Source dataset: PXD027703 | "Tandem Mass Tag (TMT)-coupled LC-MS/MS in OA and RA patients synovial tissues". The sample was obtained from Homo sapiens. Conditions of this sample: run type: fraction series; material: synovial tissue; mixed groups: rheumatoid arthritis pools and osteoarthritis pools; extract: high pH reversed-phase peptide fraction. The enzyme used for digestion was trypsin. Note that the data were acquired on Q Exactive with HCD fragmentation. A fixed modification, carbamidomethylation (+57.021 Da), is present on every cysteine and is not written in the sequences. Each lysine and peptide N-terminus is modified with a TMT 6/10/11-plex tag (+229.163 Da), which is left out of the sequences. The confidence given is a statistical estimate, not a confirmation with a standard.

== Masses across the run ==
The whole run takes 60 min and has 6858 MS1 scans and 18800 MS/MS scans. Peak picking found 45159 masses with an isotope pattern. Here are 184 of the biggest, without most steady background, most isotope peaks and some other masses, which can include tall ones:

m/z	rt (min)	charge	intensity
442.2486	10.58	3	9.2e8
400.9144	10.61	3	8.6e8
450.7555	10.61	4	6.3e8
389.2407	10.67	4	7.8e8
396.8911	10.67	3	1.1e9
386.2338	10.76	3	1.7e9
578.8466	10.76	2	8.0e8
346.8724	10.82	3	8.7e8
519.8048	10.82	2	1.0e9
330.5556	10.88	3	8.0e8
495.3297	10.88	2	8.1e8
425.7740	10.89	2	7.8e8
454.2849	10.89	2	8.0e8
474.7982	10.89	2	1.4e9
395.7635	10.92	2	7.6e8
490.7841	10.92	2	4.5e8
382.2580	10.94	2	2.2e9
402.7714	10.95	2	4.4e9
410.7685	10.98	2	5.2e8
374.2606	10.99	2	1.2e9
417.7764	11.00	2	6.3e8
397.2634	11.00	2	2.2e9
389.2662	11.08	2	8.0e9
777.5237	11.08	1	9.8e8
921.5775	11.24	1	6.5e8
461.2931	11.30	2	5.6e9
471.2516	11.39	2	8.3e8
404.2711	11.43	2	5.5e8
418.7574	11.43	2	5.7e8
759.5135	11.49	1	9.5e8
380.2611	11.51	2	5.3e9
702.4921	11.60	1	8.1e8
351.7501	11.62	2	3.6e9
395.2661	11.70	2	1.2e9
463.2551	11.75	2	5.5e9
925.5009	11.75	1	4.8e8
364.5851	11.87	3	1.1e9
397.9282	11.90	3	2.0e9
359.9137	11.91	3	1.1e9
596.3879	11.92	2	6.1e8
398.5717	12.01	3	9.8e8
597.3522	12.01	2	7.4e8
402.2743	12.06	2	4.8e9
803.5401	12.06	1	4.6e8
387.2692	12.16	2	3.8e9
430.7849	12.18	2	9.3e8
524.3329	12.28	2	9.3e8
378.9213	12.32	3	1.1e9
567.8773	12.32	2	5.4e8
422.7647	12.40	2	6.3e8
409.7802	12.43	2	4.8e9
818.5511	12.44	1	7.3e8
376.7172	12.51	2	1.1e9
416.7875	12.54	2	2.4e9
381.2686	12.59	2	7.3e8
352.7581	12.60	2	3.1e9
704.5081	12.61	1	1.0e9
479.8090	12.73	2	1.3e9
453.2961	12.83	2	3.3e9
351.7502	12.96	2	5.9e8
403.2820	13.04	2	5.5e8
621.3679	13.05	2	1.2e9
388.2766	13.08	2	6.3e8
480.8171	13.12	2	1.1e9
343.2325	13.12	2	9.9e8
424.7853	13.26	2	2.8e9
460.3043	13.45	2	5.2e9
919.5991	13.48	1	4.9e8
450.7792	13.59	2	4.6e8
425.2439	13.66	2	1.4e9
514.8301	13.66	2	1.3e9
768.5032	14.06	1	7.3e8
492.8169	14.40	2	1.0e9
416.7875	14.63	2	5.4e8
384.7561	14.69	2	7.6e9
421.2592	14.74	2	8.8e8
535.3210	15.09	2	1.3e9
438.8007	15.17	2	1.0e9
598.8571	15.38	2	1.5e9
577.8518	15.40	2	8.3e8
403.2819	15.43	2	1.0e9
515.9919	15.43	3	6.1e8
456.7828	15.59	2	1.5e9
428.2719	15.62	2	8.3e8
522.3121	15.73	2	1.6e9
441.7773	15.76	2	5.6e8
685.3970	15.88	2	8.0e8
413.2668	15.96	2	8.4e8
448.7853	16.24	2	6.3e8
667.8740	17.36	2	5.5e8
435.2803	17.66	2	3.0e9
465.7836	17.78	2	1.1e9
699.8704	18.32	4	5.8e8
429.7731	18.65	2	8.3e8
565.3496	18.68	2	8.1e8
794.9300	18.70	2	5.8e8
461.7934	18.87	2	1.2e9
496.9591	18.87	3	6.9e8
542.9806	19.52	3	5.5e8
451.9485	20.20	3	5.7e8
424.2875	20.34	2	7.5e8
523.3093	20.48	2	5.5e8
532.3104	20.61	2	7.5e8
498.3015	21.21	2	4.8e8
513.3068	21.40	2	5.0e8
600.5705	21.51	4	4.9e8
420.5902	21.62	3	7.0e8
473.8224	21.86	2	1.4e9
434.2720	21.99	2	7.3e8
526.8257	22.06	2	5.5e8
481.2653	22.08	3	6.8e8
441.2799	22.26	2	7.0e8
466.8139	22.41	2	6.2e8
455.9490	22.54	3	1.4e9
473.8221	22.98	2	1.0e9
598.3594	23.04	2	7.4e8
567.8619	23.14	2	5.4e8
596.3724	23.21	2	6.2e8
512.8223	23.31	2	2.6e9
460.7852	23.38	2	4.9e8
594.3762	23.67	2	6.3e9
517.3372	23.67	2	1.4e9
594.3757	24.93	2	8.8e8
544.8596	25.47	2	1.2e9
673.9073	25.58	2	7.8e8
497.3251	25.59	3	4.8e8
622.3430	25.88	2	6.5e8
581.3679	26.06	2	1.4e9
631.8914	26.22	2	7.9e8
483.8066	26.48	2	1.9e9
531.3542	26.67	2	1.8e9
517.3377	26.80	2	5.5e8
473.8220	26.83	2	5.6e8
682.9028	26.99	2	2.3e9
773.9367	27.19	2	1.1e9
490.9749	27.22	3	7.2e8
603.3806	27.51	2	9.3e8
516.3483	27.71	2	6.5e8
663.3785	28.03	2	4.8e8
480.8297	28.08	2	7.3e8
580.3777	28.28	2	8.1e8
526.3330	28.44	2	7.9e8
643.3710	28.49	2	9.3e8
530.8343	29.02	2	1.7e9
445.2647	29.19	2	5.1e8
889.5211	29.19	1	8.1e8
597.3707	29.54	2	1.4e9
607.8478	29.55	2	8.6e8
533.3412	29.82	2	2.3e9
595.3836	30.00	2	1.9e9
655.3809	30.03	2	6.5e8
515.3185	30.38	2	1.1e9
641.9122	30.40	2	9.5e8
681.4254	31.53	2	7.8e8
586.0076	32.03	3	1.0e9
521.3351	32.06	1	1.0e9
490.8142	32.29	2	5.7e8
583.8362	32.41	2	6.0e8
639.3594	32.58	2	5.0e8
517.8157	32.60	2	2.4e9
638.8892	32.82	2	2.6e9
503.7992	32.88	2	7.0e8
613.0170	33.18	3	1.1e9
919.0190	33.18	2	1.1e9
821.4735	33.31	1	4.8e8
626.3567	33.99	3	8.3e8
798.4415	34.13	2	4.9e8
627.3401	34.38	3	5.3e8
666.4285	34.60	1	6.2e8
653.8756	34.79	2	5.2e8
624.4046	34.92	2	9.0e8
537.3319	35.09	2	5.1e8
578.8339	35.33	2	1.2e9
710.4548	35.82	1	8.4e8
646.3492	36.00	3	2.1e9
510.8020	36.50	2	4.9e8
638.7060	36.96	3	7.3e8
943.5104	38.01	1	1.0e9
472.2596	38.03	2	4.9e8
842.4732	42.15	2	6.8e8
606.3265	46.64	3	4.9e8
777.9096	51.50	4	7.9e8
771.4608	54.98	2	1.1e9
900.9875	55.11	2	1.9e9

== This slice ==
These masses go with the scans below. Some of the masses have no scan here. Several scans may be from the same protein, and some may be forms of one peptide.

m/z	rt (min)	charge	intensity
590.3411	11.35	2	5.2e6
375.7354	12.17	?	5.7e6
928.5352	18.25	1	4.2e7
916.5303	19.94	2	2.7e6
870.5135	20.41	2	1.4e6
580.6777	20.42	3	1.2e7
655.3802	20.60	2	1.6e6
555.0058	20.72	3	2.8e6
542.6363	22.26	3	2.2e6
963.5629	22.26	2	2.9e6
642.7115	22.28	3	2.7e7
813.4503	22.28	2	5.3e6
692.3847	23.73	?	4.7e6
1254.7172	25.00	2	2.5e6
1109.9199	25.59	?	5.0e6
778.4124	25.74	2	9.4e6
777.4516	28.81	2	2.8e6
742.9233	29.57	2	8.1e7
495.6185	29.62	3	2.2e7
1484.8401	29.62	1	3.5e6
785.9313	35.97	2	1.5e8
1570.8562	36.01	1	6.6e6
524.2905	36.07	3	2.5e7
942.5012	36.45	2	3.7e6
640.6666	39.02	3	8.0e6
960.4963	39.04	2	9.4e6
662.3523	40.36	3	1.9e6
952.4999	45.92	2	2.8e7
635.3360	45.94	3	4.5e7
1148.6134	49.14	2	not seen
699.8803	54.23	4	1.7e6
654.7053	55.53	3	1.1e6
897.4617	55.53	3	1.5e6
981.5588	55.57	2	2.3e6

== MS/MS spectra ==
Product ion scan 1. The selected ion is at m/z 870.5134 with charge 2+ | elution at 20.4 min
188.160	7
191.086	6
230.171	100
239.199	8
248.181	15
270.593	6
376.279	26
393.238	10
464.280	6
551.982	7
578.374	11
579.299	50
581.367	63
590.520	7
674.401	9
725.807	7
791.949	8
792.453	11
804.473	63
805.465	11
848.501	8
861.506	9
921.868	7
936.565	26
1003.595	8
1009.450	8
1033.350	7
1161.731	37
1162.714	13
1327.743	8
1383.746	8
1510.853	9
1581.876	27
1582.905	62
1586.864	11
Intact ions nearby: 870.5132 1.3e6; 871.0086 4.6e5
Labelled peaks: [(376.279, "y1 +K"), (578.374, "y3 +TT"), (804.473, "y5 +PE"), (1161.731, "y6 +K"), (581.367, "y6 2+"), (674.401, "y8 2+ +AD"), (393.238, "b1 +Y"), (464.280, "b2 +A"), (579.299, "b3 +D"), (936.565, "b4 +K"), (861.506, "prec-H2O 2+"), (230.171, "intact tag")]
Candidate: YADKPETTK
Conf.: secure
Source protein: Alpha-1-acid glycoprotein 1 (ORM1, P02763) (or a close relative)

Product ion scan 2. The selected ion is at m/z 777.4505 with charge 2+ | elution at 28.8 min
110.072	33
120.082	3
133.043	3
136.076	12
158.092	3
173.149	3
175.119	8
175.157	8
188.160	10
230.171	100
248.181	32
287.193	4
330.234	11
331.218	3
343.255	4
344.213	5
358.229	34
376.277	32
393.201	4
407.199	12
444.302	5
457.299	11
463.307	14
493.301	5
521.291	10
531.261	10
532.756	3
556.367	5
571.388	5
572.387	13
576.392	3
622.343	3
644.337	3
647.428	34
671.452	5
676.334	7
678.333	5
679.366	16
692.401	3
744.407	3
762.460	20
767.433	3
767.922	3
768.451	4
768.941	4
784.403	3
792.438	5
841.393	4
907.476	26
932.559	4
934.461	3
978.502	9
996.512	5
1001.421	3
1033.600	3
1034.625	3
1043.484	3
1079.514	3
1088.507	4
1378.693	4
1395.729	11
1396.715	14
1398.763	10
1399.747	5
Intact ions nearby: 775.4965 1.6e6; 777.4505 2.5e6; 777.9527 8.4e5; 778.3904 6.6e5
Labelled peaks: [(376.277, "y1 +K"), (463.307, "y2 +S"), (576.392, "y3 +I"), (647.428, "y4 +A"), (762.460, "y5 +N[Deamidated]"), (932.559, "y7 +GI"), (1033.600, "y8 +T"), (358.229, "b1 +Q"), (521.291, "b2 +Y"), (622.343, "b3 +T"), (679.366, "b4 +G"), (792.438, "b5 +I"), (907.476, "b6 +N[Deamidated]"), (978.502, "b7 +A"), (330.234, "a1"), (493.301, "a2"), (768.451, "prec-H2O 2+"), (768.941, "prec-NH3 2+"), (136.076, "Imm-Y"), (230.171, "intact tag")]
Candidate: QYTGIN[Deamidated]AISK
Conf.: secure
Source protein: Actin-related protein 3 (ACTR3, P61158)

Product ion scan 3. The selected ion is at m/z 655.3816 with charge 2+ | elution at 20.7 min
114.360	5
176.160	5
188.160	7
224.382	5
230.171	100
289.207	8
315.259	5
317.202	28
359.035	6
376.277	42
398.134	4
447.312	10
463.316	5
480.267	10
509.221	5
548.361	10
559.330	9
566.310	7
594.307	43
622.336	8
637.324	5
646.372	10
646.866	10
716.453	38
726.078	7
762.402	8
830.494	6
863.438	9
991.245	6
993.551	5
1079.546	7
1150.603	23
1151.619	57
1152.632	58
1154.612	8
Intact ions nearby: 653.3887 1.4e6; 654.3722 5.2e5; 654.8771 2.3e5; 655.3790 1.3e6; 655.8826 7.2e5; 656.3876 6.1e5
Labelled peaks: [(376.277, "y1 +K"), (447.312, "y2 +A"), (548.361, "y3 +T"), (716.453, "y5 +PA"), (830.494, "y6 +N"), (993.551, "y7 +Y"), (317.202, "b1 +S"), (480.267, "b2 +Y"), (594.307, "b3 +N"), (762.402, "b5 +PA"), (863.438, "b6 +T"), (289.207, "a1"), (566.310, "a3"), (646.372, "prec-H2O 2+"), (646.866, "prec-NH3 2+"), (230.171, "intact tag")]
Candidate: SYNPATAK
Conf.: secure
Source protein: Carbonic anhydrase 1 (CA1, P00915)

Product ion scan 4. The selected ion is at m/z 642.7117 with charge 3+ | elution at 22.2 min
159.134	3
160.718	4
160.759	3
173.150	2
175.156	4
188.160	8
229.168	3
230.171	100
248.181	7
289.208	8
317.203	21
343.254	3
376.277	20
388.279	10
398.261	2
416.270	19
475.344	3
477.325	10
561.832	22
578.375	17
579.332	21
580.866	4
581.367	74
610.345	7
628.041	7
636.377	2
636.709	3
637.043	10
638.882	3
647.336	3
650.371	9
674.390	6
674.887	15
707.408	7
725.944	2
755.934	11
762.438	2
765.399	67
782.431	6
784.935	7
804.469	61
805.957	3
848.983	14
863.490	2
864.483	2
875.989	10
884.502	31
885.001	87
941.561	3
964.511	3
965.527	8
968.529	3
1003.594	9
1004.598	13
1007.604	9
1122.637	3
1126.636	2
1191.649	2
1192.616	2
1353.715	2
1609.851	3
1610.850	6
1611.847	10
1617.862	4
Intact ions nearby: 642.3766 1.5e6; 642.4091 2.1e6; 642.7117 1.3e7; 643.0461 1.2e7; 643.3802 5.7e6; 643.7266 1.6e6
Compared with scan 1, this peptide measures about 186.10 Da heavier. The peaks in common include that scan's y1, y3, y5, y6 2+ and y8 2+. Shifted by that mass: that scan's b1 to 579.332 (b3 here), b2 to 650.371 (b4 here), b3 to 765.399 (b5 here).
Labelled peaks: [(376.277, "y1 +K"), (477.325, "y2 +T"), (578.375, "y3 +T"), (707.408, "y4 +E"), (804.469, "y5 +P"), (581.367, "y6 2+ +K"), (638.882, "y7 2+ +D"), (674.390, "y8 2+ +A"), (755.934, "y9 2+ +Y"), (317.203, "b1 +S"), (416.270, "b2 +V"), (579.332, "b3 +Y"), (650.371, "b4 +A"), (765.399, "b5 +D"), (561.832, "b6 2+ +K"), (674.887, "b8 2+ +PE"), (398.261, "b2-H2O"), (289.208, "a1"), (388.279, "a2"), (636.709, "prec-H2O 3+"), (637.043, "prec-NH3 3+"), (230.171, "intact tag")]
Candidate: SVYADKPETTK
Conf.: secure
Source protein: Alpha-1-acid glycoprotein 1 (ORM1, P02763)

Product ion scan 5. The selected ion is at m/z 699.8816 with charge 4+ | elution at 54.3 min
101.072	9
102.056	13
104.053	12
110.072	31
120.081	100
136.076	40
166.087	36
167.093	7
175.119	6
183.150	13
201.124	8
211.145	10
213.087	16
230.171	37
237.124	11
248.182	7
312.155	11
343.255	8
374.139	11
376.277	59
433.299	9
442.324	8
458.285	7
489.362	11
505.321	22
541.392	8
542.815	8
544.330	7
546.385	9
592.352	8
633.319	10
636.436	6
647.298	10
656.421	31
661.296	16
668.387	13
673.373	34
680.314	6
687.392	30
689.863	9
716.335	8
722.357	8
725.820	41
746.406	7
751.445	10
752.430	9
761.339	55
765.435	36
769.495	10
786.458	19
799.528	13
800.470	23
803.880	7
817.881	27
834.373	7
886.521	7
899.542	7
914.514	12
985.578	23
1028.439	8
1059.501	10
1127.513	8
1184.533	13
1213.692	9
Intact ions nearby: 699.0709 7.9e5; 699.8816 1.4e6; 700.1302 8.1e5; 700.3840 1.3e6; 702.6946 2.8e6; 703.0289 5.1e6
Labelled peaks: [(376.277, "y1 +K"), (505.321, "y2 +E"), (668.387, "y3 +Y"), (765.435, "y4 +P"), (343.255, "b1 +L"), (442.324, "b2 +V"), (541.392, "b3 +V"), (656.421, "b4 +D"), (985.578, "b7 +LTD"), (1213.692, "b9 +ID"), (312.155, "internal PDV"), (102.056, "Imm-E"), (136.076, "Imm-Y"), (230.171, "intact tag")]
Candidate: LVVDLTDIDPDVAYSSVPYEK
Conf.: secure
Source protein: Leukotriene A-4 hydrolase (LTA4H, P09960)

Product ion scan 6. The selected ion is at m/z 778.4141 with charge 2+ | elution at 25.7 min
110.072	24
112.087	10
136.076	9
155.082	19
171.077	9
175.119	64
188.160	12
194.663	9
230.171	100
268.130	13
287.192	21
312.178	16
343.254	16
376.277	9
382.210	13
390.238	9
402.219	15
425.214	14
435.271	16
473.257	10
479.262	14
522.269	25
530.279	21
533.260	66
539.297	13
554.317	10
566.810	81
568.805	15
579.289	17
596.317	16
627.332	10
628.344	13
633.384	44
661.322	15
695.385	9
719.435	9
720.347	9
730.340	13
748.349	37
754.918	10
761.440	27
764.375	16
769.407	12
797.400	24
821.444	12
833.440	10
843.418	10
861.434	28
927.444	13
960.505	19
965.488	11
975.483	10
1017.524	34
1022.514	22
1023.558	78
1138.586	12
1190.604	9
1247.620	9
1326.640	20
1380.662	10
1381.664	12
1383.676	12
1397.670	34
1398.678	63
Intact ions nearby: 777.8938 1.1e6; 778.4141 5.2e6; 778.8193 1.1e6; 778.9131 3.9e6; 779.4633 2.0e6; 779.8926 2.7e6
Labelled peaks: [(175.119, "y1 +R"), (539.297, "y5"), (596.317, "y6 +G"), (695.385, "y7 +V"), (1023.558, "y11"), (1138.586, "y12 +D"), (287.192, "b1 +G"), (533.260, "b3 +MD"), (661.322, "b5 +GA"), (748.349, "b6 +S"), (861.434, "b7 +I"), (960.505, "b8 +V"), (1017.524, "b9 +G"), (425.214, "y4-NH3"), (522.269, "y5-NH3"), (579.289, "y6-NH3"), (730.340, "b6-H2O"), (843.418, "b7-H2O"), (390.238, "a2"), (833.440, "a7"), (769.407, "prec-H2O 2+"), (268.130, "internal GPP[Oxidation]"), (112.087, "Imm-R-NH3"), (230.171, "intact tag")]
Candidate: GMDGASIVGPP[Oxidation]GPR
Conf.: favoured
Source protein: Collagen alpha-1(XV) chain (COL15A1, P39059), if the peptide is right

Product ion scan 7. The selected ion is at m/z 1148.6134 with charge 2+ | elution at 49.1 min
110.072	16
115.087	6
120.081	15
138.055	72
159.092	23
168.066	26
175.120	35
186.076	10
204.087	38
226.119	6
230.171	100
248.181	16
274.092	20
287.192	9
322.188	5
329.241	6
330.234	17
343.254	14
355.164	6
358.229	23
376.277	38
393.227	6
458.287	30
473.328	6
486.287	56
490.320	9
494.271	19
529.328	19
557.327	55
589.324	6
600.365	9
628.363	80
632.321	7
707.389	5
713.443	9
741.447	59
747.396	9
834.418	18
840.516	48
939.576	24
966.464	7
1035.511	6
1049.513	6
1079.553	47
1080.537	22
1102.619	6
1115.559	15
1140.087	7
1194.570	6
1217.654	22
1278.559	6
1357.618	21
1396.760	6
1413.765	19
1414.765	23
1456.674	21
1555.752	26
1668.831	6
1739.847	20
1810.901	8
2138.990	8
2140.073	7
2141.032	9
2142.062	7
Labelled peaks: [(175.120, "y1 +R"), (393.227, "y3 +FA"), (494.271, "y4 +T"), (966.464, "y8"), (1079.553, "y9 +I"), (1194.570, "y10 +D"), (1357.618, "y11 +Y"), (1555.752, "y13 +VV"), (1668.831, "y14 +I"), (1810.901, "y16 +AA"), (287.192, "b1 +G"), (358.229, "b2 +A"), (486.287, "b3 +Q"), (557.327, "b4 +A"), (628.363, "b5 +A"), (741.447, "b6 +I"), (840.516, "b7 +V"), (939.576, "b8 +V"), (1217.654, "b10 +YD"), (1414.765, "b12-NH3"), (330.234, "a2"), (458.287, "a3"), (529.328, "a4"), (600.365, "a5"), (1140.087, "prec-NH3 2+"), (120.081, "Imm-F"), (230.171, "intact tag")]
Candidate: GAQAAIVVYDITNQETFAR
Conf.: secure
Source protein: Ras-related protein Rab-5B (RAB5B, P61020)

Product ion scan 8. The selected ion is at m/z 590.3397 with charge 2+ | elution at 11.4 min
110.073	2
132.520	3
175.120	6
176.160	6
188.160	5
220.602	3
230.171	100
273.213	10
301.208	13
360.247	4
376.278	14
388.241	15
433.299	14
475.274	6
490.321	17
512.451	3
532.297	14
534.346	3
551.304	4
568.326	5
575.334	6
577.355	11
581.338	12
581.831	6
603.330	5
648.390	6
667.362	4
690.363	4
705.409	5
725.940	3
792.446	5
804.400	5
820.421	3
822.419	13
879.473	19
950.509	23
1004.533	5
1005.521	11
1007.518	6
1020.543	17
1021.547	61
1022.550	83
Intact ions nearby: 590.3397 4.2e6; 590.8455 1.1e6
Labelled peaks: [(376.278, "y1 +K"), (433.299, "y2 +G"), (490.321, "y3 +G"), (577.355, "y4 +S"), (648.390, "y5 +A"), (705.409, "y6 +G"), (792.446, "y7 +S"), (879.473, "y8 +S"), (301.208, "b1 +A"), (388.241, "b2 +S"), (475.274, "b3 +S"), (532.297, "b4 +G"), (603.330, "b5 +A"), (690.363, "b6 +S"), (804.400, "b8 +GG"), (273.213, "a1"), (360.247, "a2"), (575.334, "a5"), (581.338, "prec-H2O 2+"), (581.831, "prec-NH3 2+"), (230.171, "intact tag")]
Candidate: ASSGASGGK
Conf.: secure
Source protein: Apoptosis-inducing factor 1, mitochondrial (AIFM1, O95831)

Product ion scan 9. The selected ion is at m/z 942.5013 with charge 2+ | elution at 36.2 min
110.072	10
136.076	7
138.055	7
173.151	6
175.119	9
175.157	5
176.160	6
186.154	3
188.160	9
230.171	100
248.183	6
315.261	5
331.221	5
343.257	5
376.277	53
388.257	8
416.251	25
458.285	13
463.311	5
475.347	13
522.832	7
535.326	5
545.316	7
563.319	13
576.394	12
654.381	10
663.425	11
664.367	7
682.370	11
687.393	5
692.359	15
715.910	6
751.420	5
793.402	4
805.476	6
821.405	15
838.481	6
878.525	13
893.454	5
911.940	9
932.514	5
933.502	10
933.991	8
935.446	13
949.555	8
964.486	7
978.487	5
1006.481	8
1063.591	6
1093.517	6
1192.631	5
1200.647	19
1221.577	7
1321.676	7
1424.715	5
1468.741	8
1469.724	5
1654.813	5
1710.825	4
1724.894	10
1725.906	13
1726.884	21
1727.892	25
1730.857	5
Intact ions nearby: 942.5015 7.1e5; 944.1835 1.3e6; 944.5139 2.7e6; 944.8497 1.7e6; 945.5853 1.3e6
Labelled peaks: [(376.277, "y1 +K"), (475.347, "y2 +V"), (576.394, "y3 +T"), (663.425, "y4 +S"), (878.525, "y6 +SQ"), (949.555, "y7 +A"), (1063.591, "y8 +N"), (1192.631, "y9 +E"), (1321.676, "y10 +E"), (1468.741, "y11 +F"), (416.251, "b1 +W"), (563.319, "b2 +F"), (692.359, "b3 +E"), (821.405, "b4 +E"), (935.446, "b5 +N"), (1006.481, "b6 +A"), (1093.517, "b7 +S"), (1221.577, "b8 +Q"), (388.257, "a1"), (535.326, "a2"), (664.367, "a3"), (978.487, "a6"), (933.502, "prec-H2O 2+"), (933.991, "prec-NH3 2+"), (230.171, "intact tag")]
Candidate: WFEENASQSTVK
Conf.: secure
Source protein: Interleukin enhancer-binding factor 2 (ILF2, Q12905)

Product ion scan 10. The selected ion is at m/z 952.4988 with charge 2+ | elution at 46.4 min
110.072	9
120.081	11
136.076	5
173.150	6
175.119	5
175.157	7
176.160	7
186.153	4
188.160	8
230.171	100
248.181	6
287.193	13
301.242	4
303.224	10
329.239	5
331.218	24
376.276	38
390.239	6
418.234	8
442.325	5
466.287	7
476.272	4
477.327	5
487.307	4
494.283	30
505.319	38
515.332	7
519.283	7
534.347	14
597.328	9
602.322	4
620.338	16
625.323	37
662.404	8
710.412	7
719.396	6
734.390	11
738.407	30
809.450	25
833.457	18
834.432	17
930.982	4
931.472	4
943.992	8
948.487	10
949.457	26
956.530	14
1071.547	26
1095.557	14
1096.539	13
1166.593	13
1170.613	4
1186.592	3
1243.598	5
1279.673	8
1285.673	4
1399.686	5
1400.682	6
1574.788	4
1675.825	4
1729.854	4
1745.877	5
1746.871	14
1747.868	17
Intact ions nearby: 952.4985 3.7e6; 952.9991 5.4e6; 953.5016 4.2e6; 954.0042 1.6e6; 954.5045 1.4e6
Labelled peaks: [(376.276, "y1 +K"), (505.319, "y2 +E"), (734.390, "y4 +ND"), (833.457, "y5 +V"), (948.487, "y6 +D"), (1095.557, "y7 +F"), (1166.593, "y8 +A"), (1279.673, "y9 +L"), (331.218, "b1 +T"), (494.283, "b2 +Y"), (625.323, "b3 +M"), (738.407, "b4 +L"), (809.450, "b5 +A"), (1071.547, "b7 +FD"), (1170.613, "b8 +V"), (1399.686, "b10 +ND"), (487.307, "y2-H2O"), (476.272, "b2-H2O"), (303.224, "a1"), (466.287, "a2"), (597.328, "a3"), (710.412, "a4"), (943.992, "prec-NH3 2+"), (120.081, "Imm-F"), (136.076, "Imm-Y"), (230.171, "intact tag"), (1400.682, "b10 isotope")]
Candidate: TYMLAFDVNDEK
Conf.: secure
Source protein: Alpha-1-acid glycoprotein 1 (ORM1, P02763)

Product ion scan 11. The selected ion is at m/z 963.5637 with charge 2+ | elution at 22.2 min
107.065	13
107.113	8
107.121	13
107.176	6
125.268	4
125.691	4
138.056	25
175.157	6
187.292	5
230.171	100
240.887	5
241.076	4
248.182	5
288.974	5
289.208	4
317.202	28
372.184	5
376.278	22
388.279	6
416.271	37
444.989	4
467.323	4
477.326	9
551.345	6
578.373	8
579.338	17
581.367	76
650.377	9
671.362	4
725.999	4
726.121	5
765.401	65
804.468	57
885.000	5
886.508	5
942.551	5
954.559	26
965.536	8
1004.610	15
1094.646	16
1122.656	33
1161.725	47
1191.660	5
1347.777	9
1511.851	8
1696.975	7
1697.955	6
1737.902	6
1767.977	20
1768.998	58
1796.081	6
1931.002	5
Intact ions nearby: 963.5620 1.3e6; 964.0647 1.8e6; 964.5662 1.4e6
Same neutral mass as scan 4, at another charge and at about the same time. The peaks in common include scan 4's b3, b4, b5, y1, y2, y3, y5 and y6 2+.
Labelled peaks: [(376.278, "y1 +K"), (477.326, "y2 +T"), (578.373, "y3 +T"), (804.468, "y5 +PE"), (1161.725, "y6 +K"), (581.367, "y6 2+"), (1347.777, "y8 +AD"), (317.202, "b1 +S"), (416.271, "b2 +V"), (579.338, "b3 +Y"), (650.377, "b4 +A"), (765.401, "b5 +D"), (1122.656, "b6 +K"), (289.208, "a1"), (388.279, "a2"), (551.345, "a3"), (954.559, "prec-H2O 2+"), (230.171, "intact tag")]
Candidate: SVYADKPETTK
Conf.: secure
Source protein: Alpha-1-acid glycoprotein 1 (ORM1, P02763)

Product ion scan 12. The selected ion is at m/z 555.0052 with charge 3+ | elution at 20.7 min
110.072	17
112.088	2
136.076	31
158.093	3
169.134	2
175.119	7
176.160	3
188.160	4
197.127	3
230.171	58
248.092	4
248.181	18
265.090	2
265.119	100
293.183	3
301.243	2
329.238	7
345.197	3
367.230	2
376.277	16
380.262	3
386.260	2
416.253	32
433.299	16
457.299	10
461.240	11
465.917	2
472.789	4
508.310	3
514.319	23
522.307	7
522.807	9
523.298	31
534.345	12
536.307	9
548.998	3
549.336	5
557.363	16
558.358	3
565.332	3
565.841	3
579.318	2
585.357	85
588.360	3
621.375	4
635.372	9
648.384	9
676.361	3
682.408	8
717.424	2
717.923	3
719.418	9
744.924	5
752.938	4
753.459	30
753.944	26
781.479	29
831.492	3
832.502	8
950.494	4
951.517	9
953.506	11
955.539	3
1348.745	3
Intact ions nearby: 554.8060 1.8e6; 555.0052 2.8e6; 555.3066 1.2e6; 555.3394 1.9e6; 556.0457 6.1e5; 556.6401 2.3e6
Labelled peaks: [(376.277, "y1 +K"), (433.299, "y2 +G"), (534.345, "y3 +T"), (648.384, "y4 +N"), (719.418, "y5 +A"), (832.502, "y6 +L"), (831.492, "b3 +EKD"), (416.253, "b3 2+"), (472.789, "b4 2+ +L"), (508.310, "b5 2+ +A"), (565.332, "b6 2+ +N"), (635.372, "b8-H2O 2+"), (548.998, "prec-H2O 3+"), (549.336, "prec-NH3 3+"), (230.171, "intact tag")]
Candidate: EKDLANTGK
Conf.: secure
Source protein: Kinectin (KTN1, Q86UP2)

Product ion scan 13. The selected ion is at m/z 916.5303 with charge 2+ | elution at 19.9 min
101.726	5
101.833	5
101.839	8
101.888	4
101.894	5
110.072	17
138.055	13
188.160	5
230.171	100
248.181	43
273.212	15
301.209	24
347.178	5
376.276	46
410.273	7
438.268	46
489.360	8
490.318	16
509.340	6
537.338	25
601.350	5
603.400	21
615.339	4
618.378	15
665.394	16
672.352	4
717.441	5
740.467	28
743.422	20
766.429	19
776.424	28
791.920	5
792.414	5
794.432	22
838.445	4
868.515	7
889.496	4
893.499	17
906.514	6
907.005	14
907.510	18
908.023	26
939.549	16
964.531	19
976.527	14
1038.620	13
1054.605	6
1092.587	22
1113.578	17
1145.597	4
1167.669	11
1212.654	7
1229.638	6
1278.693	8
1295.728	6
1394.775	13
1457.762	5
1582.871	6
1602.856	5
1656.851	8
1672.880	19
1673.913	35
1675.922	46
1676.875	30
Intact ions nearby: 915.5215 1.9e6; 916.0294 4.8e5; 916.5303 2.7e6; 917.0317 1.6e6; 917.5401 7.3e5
Labelled peaks: [(376.276, "y1 +K"), (489.360, "y2 +L"), (603.400, "y3 +N"), (740.467, "y4 +H"), (868.515, "y5 +Q"), (939.549, "y6 +A"), (1038.620, "y7 +V"), (1167.669, "y8 +E"), (1295.728, "y9 +Q"), (1394.775, "y10 +V"), (766.429, "y11 2+ +H"), (301.209, "b1 +A"), (438.268, "b2 +H"), (537.338, "b3 +V"), (665.394, "b4 +Q"), (794.432, "b5 +E"), (893.499, "b6 +V"), (964.531, "b7 +A"), (1092.587, "b8 +Q"), (1229.638, "b9 +H"), (615.339, "b9 2+"), (672.352, "b10 2+ +N"), (1278.693, "y9-NH3"), (776.424, "b5-H2O"), (1212.654, "b9-NH3"), (273.212, "a1"), (410.273, "a2"), (509.340, "a3"), (907.510, "prec-H2O 2+"), (908.023, "prec-NH3 2+"), (110.072, "Imm-H"), (230.171, "intact tag")]
Candidate: AHVQEVAQHNLK
Conf.: secure
Source protein: Kinectin (KTN1, Q86UP2)

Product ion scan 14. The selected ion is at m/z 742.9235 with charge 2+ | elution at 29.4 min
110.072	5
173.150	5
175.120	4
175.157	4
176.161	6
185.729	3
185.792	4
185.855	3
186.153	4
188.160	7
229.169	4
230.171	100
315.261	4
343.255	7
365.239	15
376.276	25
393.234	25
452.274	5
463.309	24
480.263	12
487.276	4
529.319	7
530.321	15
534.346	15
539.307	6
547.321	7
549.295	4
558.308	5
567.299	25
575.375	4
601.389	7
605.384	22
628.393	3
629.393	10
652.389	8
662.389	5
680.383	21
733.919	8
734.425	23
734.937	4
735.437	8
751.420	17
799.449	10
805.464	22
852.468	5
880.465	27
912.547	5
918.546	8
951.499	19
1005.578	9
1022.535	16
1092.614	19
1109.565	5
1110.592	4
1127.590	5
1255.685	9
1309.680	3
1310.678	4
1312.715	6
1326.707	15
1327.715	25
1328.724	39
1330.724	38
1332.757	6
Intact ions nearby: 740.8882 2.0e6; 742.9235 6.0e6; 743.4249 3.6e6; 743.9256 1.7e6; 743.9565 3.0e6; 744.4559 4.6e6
Labelled peaks: [(376.276, "y1 +K"), (463.309, "y2 +S"), (534.346, "y3 +A"), (605.384, "y4 +A"), (734.425, "y5 +E"), (805.464, "y6 +A"), (918.546, "y7 +L"), (1005.578, "y8 +S"), (1092.614, "y9 +S"), (393.234, "b1 +Y"), (480.263, "b2 +S"), (567.299, "b3 +S"), (680.383, "b4 +L"), (751.420, "b5 +A"), (880.465, "b6 +E"), (951.499, "b7 +A"), (1022.535, "b8 +A"), (1109.565, "b9 +S"), (365.239, "a1"), (452.274, "a2"), (539.307, "a3"), (652.389, "a4"), (852.468, "a6"), (733.919, "prec-H2O 2+"), (230.171, "intact tag")]
Candidate: YSSLAEAASK
Conf.: secure
Source protein: Carbonic anhydrase 1 (CA1, P00915)

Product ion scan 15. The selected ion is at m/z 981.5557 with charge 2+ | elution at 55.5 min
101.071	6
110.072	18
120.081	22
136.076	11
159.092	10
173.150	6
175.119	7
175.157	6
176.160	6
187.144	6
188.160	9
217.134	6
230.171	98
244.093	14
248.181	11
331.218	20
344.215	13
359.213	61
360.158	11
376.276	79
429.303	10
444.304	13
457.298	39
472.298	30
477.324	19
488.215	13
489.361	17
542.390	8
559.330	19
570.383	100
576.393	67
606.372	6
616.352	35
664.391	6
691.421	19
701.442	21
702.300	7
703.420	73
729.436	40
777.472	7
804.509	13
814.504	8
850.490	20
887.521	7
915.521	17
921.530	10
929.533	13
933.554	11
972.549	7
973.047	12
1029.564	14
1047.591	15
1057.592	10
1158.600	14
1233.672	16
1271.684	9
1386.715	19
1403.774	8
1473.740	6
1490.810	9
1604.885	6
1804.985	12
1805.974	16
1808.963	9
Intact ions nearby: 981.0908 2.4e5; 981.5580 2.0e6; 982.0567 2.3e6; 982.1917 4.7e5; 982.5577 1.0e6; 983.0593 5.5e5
Labelled peaks: [(376.276, "y1 +K"), (489.361, "y2 +L"), (576.393, "y3 +S"), (691.421, "y4 +D"), (804.509, "y5 +L"), (933.554, "y6 +E"), (1047.591, "y7 +N"), (1233.672, "y8 +W"), (1403.774, "y10 +GL"), (1490.810, "y11 +S"), (359.213, "b1 +E"), (472.298, "b2 +I"), (559.330, "b3 +S"), (616.352, "b4 +G"), (729.436, "b5 +L"), (915.521, "b6 +W"), (1029.564, "b7 +N"), (1158.600, "b8 +E"), (1271.684, "b9 +L"), (1386.715, "b10 +D"), (1473.740, "b11 +S"), (331.218, "a1"), (444.304, "a2"), (701.442, "a5"), (887.521, "a6"), (972.549, "prec-H2O 2+"), (973.047, "prec-NH3 2+"), (244.093, "internal NE"), (159.092, "Imm-W"), (230.171, "intact tag")]
Candidate: EISGLWNELDSLK
Conf.: secure
Source protein: Kinectin (KTN1, Q86UP2)

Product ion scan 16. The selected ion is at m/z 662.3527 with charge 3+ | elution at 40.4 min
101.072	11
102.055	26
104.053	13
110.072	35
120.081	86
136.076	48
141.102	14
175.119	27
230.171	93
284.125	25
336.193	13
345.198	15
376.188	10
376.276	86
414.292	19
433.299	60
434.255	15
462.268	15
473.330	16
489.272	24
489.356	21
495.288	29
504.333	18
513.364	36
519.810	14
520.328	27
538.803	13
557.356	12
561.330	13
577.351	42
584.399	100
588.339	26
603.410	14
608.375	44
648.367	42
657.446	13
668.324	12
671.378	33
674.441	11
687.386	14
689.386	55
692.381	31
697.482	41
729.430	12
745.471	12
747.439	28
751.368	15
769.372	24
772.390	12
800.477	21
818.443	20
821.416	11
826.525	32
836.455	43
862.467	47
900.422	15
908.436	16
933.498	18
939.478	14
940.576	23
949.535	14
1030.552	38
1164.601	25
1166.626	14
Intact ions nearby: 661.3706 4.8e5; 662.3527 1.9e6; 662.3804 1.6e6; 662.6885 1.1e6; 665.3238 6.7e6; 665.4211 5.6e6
Labelled peaks: [(376.276, "y1 +K"), (433.299, "y2 +G"), (520.328, "y3 +S"), (577.351, "y4 +G"), (692.381, "y5 +D"), (821.416, "y6 +E"), (489.272, "b2 +CV"), (588.339, "b3 +V"), (689.386, "b4 +T"), (836.455, "b5 +F"), (949.535, "b6 +L"), (671.378, "b4-H2O"), (818.443, "b5-H2O"), (101.072, "Imm-Q"), (102.055, "Imm-E"), (120.081, "Imm-F"), (230.171, "intact tag")]
Candidate: CVVTFLQSEDGSGK
Conf.: secure
Source protein: Hexokinase-3 (HK3, P52790)

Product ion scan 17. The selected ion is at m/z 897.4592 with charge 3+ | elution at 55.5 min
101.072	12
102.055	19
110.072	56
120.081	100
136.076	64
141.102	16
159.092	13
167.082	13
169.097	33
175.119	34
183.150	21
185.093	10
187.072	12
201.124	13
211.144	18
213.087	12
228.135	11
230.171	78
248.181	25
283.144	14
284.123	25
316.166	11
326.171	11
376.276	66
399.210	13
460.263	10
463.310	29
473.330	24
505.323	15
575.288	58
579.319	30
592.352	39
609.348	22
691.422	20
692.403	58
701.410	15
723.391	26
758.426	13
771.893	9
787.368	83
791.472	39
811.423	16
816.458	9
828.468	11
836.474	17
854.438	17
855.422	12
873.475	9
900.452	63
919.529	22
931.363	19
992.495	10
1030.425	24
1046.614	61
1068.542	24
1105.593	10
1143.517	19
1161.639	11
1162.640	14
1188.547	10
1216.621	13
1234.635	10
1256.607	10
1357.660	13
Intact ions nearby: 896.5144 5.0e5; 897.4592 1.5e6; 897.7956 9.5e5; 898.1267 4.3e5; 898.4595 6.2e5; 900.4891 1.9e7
Labelled peaks: [(175.119, "y1 +R"), (399.210, "y3 +HS"), (931.363, "y7"), (1030.425, "y8 +V"), (1143.517, "y9 +L"), (1256.607, "y10 +L"), (1357.660, "y11 +T"), (579.319, "b3 +FAM"), (692.403, "b4 +I"), (791.472, "b5 +V"), (919.529, "b6 +Q"), (1105.593, "b8 +GE"), (1234.635, "b9 +E"), (1216.621, "b9-H2O"), (101.072, "Imm-Q"), (102.055, "Imm-E"), (110.072, "Imm-H"), (120.081, "Imm-F"), (230.171, "intact tag")]
Candidate: FAMIVQGEEVTLLVNCEEHSR
Conf.: secure
Source protein: Collagen alpha-1(XV) chain (COL15A1, P39059)

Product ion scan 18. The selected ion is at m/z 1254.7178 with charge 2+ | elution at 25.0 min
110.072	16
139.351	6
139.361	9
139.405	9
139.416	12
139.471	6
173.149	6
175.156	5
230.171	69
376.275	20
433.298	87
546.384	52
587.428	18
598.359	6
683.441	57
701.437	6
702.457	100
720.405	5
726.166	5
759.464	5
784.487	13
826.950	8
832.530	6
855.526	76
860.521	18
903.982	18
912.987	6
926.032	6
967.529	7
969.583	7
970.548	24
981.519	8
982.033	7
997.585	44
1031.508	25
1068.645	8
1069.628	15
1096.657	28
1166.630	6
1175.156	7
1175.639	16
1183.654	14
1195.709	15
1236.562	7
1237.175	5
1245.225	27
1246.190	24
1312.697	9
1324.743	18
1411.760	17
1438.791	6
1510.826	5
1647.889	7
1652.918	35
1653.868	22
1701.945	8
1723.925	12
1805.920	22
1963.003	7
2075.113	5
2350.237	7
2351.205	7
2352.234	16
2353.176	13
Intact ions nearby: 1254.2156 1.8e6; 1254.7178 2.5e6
Labelled peaks: [(376.275, "y1 +K"), (433.298, "y2 +G"), (546.384, "y3 +I"), (683.441, "y4 +H"), (784.487, "y5 +T"), (855.526, "y6 +A"), (970.548, "y7 +D"), (1069.628, "y8 +V"), (1183.654, "y9 +N"), (1312.697, "y10 +E"), (1411.760, "y11 +V"), (1510.826, "y12 +V"), (1647.889, "y13 +H"), (587.428, "b1 +K"), (702.457, "b2 +D"), (759.464, "b3 +G"), (860.521, "b4 +T"), (997.585, "b5 +H"), (1096.657, "b6 +V"), (1195.709, "b7 +V"), (1324.743, "b8 +E"), (1438.791, "b9 +N"), (1652.918, "b11 +VD"), (826.950, "b11 2+"), (1723.925, "b12 +A"), (912.987, "b13 2+ +T"), (981.519, "b14 2+ +H"), (2075.113, "b15 +I"), (1166.630, "y9-NH3"), (903.982, "b13-H2O 2+"), (832.530, "a4"), (969.583, "a5"), (1068.645, "a6"), (1245.225, "prec-H2O 2+"), (110.072, "Imm-H"), (230.171, "intact tag")]
Candidate: KDGTHVVENVDATHIGK via the M+1 peak
Conf.: secure
Source protein: Coagulation factor XIII A chain (F13A1, P00488)

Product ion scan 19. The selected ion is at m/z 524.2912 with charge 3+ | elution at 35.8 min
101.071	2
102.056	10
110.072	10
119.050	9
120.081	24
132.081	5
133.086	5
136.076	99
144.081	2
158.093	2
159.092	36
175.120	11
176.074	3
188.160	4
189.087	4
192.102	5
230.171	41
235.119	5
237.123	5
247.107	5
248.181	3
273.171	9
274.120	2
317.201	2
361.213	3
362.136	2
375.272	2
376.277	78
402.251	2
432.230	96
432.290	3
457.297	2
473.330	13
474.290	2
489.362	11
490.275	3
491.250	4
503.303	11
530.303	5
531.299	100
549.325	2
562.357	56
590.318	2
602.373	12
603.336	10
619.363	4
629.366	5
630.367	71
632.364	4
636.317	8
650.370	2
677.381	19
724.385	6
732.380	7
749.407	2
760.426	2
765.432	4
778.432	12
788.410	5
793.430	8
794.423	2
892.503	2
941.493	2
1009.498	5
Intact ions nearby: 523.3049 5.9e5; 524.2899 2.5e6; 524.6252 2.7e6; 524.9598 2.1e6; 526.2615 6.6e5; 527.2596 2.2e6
Labelled peaks: [(376.277, "y1 +K"), (562.357, "y2 +W"), (677.381, "y3 +D"), (778.432, "y4 +T"), (941.493, "y5 +Y"), (317.201, "b1 +S"), (432.230, "b2 +D"), (531.299, "b3 +V"), (630.367, "b4 +V"), (793.430, "b5 +Y"), (1009.498, "b7 +TD"), (273.171, "y2-NH3 2+"), (760.426, "y4-H2O"), (503.303, "a3"), (602.373, "a4"), (765.432, "a5"), (136.076, "Imm-Y"), (159.092, "Imm-W"), (230.171, "intact tag")]
Candidate: SDVVYTDWK
Conf.: secure
Source protein: Alpha-1-acid glycoprotein 1 (ORM1, P02763)

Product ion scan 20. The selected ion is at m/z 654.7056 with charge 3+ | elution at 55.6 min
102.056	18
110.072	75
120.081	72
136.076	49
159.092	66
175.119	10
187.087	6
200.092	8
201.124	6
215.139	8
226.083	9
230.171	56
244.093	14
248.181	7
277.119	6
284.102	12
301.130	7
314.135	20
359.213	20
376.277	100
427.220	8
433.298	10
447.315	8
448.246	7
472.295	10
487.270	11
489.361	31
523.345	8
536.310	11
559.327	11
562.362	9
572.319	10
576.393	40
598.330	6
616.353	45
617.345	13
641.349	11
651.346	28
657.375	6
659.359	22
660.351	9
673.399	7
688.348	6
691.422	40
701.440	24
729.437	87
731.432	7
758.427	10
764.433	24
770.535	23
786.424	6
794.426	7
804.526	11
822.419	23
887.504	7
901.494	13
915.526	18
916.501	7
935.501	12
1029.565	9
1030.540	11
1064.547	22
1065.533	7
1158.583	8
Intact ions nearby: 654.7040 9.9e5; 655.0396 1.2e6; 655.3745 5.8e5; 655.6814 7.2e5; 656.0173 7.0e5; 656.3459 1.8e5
The same neutral mass as scan 15, in a different charge state and at about the same time. Recurring here: scan 15's b4, b5, b6, b7, y1, y2, y3 and y4.
Labelled peaks: [(376.277, "y1 +K"), (489.361, "y2 +L"), (576.393, "y3 +S"), (691.422, "y4 +D"), (617.345, "y8 2+"), (359.213, "b1 +E"), (472.295, "b2 +I"), (559.327, "b3 +S"), (616.353, "b4 +G"), (729.437, "b5 +L"), (915.526, "b6 +W"), (1029.565, "b7 +N"), (701.440, "a5"), (201.124, "internal IS"), (226.083, "internal NE-H2O"), (244.093, "internal NE"), (301.130, "internal WN"), (102.056, "Imm-E"), (159.092, "Imm-W"), (230.171, "intact tag")]
Candidate: EISGLWNELDSLK
Conf.: secure
Source protein: Kinectin (KTN1, Q86UP2)
Apparently also in the isolation window: DNLSYIEHIFEISR [z=3] - y1 175.119, y5 651.346, b4 659.359, y6 764.433, b5 822.419, y7 901.494, b6 935.501, y8 1030.540, b7 1064.547

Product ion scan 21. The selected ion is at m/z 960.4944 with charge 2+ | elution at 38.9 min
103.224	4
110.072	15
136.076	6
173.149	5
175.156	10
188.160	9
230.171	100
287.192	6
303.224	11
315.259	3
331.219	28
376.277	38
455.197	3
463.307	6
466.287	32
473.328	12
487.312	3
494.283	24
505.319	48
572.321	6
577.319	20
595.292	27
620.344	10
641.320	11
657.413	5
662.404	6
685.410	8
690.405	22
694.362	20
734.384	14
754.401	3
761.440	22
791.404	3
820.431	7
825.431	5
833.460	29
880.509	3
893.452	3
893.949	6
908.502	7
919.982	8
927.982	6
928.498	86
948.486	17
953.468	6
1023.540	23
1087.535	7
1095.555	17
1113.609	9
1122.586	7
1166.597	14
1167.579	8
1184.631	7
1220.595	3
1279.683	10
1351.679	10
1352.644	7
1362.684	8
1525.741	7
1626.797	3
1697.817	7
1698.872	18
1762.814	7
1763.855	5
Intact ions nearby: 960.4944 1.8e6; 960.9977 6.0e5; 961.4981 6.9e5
Compared with scan 10, the neutral mass is about 15.99 Da heavier. Recurring here: that scan's y1, y2, y4, y5, y6, y7, y8 and y9. Moved by the same mass: scan 10's b3 to 641.320, b4 to 754.401, b7 to 1087.535.
Labelled peaks: [(376.277, "y1 +K"), (505.319, "y2 +E"), (620.344, "y3 +D"), (734.384, "y4 +N"), (833.460, "y5 +V"), (948.486, "y6 +D"), (1095.555, "y7 +F"), (1166.597, "y8 +A"), (1279.683, "y9 +L"), (331.219, "b1 +T"), (494.283, "b2 +Y"), (641.320, "b3 +M[Oxidation]"), (754.401, "b4 +L"), (1087.535, "b7 +AFD"), (487.312, "y2-H2O"), (577.319, "b3-CH4SO"), (690.405, "b4-CH4SO"), (761.440, "b5-CH4SO"), (1023.540, "b7-CH4SO"), (1351.679, "b10-CH4SO"), (303.224, "a1"), (466.287, "a2"), (928.498, "prec-CH4SO 2+"), (136.076, "Imm-Y"), (230.171, "intact tag")]
Candidate: TYM[Oxidation]LAFDVNDEK
Conf.: secure
Source protein: Alpha-1-acid glycoprotein 1 (ORM1, P02763)

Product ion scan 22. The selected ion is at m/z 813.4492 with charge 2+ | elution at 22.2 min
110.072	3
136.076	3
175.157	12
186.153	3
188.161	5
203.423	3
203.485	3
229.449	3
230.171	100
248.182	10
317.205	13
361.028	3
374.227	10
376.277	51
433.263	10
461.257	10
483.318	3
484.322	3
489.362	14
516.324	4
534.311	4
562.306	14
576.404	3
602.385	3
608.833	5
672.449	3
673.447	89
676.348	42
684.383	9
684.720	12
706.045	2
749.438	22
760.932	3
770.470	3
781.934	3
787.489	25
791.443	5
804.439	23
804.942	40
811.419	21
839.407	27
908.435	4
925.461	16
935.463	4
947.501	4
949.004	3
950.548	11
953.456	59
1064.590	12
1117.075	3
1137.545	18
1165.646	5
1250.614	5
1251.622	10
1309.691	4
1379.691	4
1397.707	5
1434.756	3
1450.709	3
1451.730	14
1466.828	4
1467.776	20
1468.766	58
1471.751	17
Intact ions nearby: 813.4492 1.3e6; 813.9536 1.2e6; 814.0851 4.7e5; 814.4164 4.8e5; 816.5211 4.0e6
Labelled peaks: [(376.277, "y1 +K"), (489.362, "y2 +L"), (673.447, "y4 +PS"), (787.489, "y5 +N"), (950.548, "y6 +Y"), (1064.590, "y7 +N"), (1165.646, "y8 +T"), (1309.691, "y10 +GS"), (317.205, "b1 +S"), (374.227, "b2 +G"), (461.257, "b3 +S"), (562.306, "b4 +T"), (676.348, "b5 +N"), (839.407, "b6 +Y"), (953.456, "b7 +N"), (1137.545, "b9 +PS"), (1250.614, "b10 +L"), (770.470, "y5-NH3"), (433.263, "a3"), (534.311, "a4"), (811.419, "a6"), (925.461, "a7"), (804.439, "prec-H2O 2+"), (804.942, "prec-NH3 2+"), (136.076, "Imm-Y"), (230.171, "intact tag")]
Candidate: SGSTNYNPSLK
Conf.: secure
Source protein: Immunoglobulin heavy variable 4-4 (IGHV4-4, A0A075B6R2) (or a close relative)

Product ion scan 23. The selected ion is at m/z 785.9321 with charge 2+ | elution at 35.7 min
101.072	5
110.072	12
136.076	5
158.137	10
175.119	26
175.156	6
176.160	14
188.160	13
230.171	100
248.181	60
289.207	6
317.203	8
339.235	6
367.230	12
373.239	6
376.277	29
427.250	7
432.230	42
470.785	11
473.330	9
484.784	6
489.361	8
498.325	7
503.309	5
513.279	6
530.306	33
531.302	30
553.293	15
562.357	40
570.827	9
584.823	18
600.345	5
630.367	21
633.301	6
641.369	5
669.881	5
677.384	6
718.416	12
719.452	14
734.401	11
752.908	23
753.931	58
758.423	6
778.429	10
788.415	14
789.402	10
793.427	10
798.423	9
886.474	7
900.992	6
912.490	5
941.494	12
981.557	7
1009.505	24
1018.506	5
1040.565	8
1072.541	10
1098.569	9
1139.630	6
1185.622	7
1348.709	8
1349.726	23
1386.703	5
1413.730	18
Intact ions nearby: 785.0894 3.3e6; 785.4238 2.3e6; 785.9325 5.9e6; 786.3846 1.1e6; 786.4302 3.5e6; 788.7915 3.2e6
The same neutral mass as scan 19, at another charge and at about the same time. Recurring here: scan 19's b4, b5, b7, y1, y2, y3, y4 and y5.
Labelled peaks: [(376.277, "y1 +K"), (562.357, "y2 +W"), (677.384, "y3 +D"), (778.429, "y4 +T"), (941.494, "y5 +Y"), (1040.565, "y6 +V"), (1139.630, "y7 +V"), (317.203, "b1 +S"), (432.230, "b2 +D"), (531.302, "b3 +V"), (630.367, "b4 +V"), (793.427, "b5 +Y"), (1009.505, "b7 +TD"), (289.207, "a1"), (503.309, "a3"), (136.076, "Imm-Y"), (230.171, "intact tag")]
Candidate: SDVVYTDWK
Conf.: secure
Source protein: Alpha-1-acid glycoprotein 1 (ORM1, P02763)

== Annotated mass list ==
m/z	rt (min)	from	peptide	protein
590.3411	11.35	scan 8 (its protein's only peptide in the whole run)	ASSGASGGK	AIFM1 (rests on one peptide)
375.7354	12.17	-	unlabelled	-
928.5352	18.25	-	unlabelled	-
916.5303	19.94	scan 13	AHVQEVAQHNLK	KTN1
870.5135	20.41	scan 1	YADKPETTK	ORM1 (or a close relative)
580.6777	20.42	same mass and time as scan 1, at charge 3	YADKPETTK	ORM1 (or a close relative)
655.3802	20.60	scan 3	SYNPATAK	CA1
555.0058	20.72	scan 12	EKDLANTGK	KTN1
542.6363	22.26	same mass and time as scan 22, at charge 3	SGSTNYNPSLK	IGHV4-4 (or a close relative)
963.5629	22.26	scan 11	SVYADKPETTK	ORM1
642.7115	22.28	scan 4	SVYADKPETTK	ORM1
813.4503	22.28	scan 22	SGSTNYNPSLK	IGHV4-4 (or a close relative)
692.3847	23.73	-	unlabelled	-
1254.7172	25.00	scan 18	KDGTHVVENVDATHIGK via the M+1 peak	F13A1
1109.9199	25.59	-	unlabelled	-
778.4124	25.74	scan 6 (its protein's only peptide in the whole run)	GMDGASIVGPP[Oxidation]GPR (uncertain)	COL15A1, if the peptide is right (rests on one peptide)
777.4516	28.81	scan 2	QYTGIN[Deamidated]AISK	ACTR3
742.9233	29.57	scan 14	YSSLAEAASK	CA1
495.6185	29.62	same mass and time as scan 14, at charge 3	YSSLAEAASK	CA1
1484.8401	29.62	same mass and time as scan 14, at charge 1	YSSLAEAASK	CA1
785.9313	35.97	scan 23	SDVVYTDWK	ORM1
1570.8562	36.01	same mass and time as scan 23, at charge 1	SDVVYTDWK	ORM1
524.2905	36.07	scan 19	SDVVYTDWK	ORM1
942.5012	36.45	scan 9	WFEENASQSTVK	ILF2
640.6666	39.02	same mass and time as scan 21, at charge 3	TYM[Oxidation]LAFDVNDEK	ORM1
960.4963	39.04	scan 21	TYM[Oxidation]LAFDVNDEK	ORM1
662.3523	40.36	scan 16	CVVTFLQSEDGSGK	HK3
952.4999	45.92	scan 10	TYMLAFDVNDEK	ORM1
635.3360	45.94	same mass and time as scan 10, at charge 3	TYMLAFDVNDEK	ORM1
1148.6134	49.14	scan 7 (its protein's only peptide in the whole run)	GAQAAIVVYDITNQETFAR	RAB5B (rests on one peptide)
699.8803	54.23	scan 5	LVVDLTDIDPDVAYSSVPYEK	LTA4H
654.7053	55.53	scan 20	EISGLWNELDSLK	KTN1
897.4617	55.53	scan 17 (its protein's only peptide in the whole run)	FAMIVQGEEVTLLVNCEEHSR	COL15A1 (rests on one peptide)
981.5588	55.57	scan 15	EISGLWNELDSLK	KTN1

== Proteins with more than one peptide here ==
- Scans 1, 4, 10, 11, 19, 21 and 23: 4 peptides of Alpha-1-acid glycoprotein 1 (ORM1, P02763). These scans cover residues 127-138, 143-153 and 171-179 of its 201 residues. 1 of the peptides could also come from a close relative.
- Scans 3 and 14: 2 peptides of Carbonic anhydrase 1 (CA1, P00915). These scans cover residues 51-58 and 129-138 of its 261 residues.
- Scans 12, 13, 15 and 20: 3 peptides of Kinectin (KTN1, Q86UP2). These scans cover residues 887-895, 909-920 and 1007-1019 of its 1357 residues.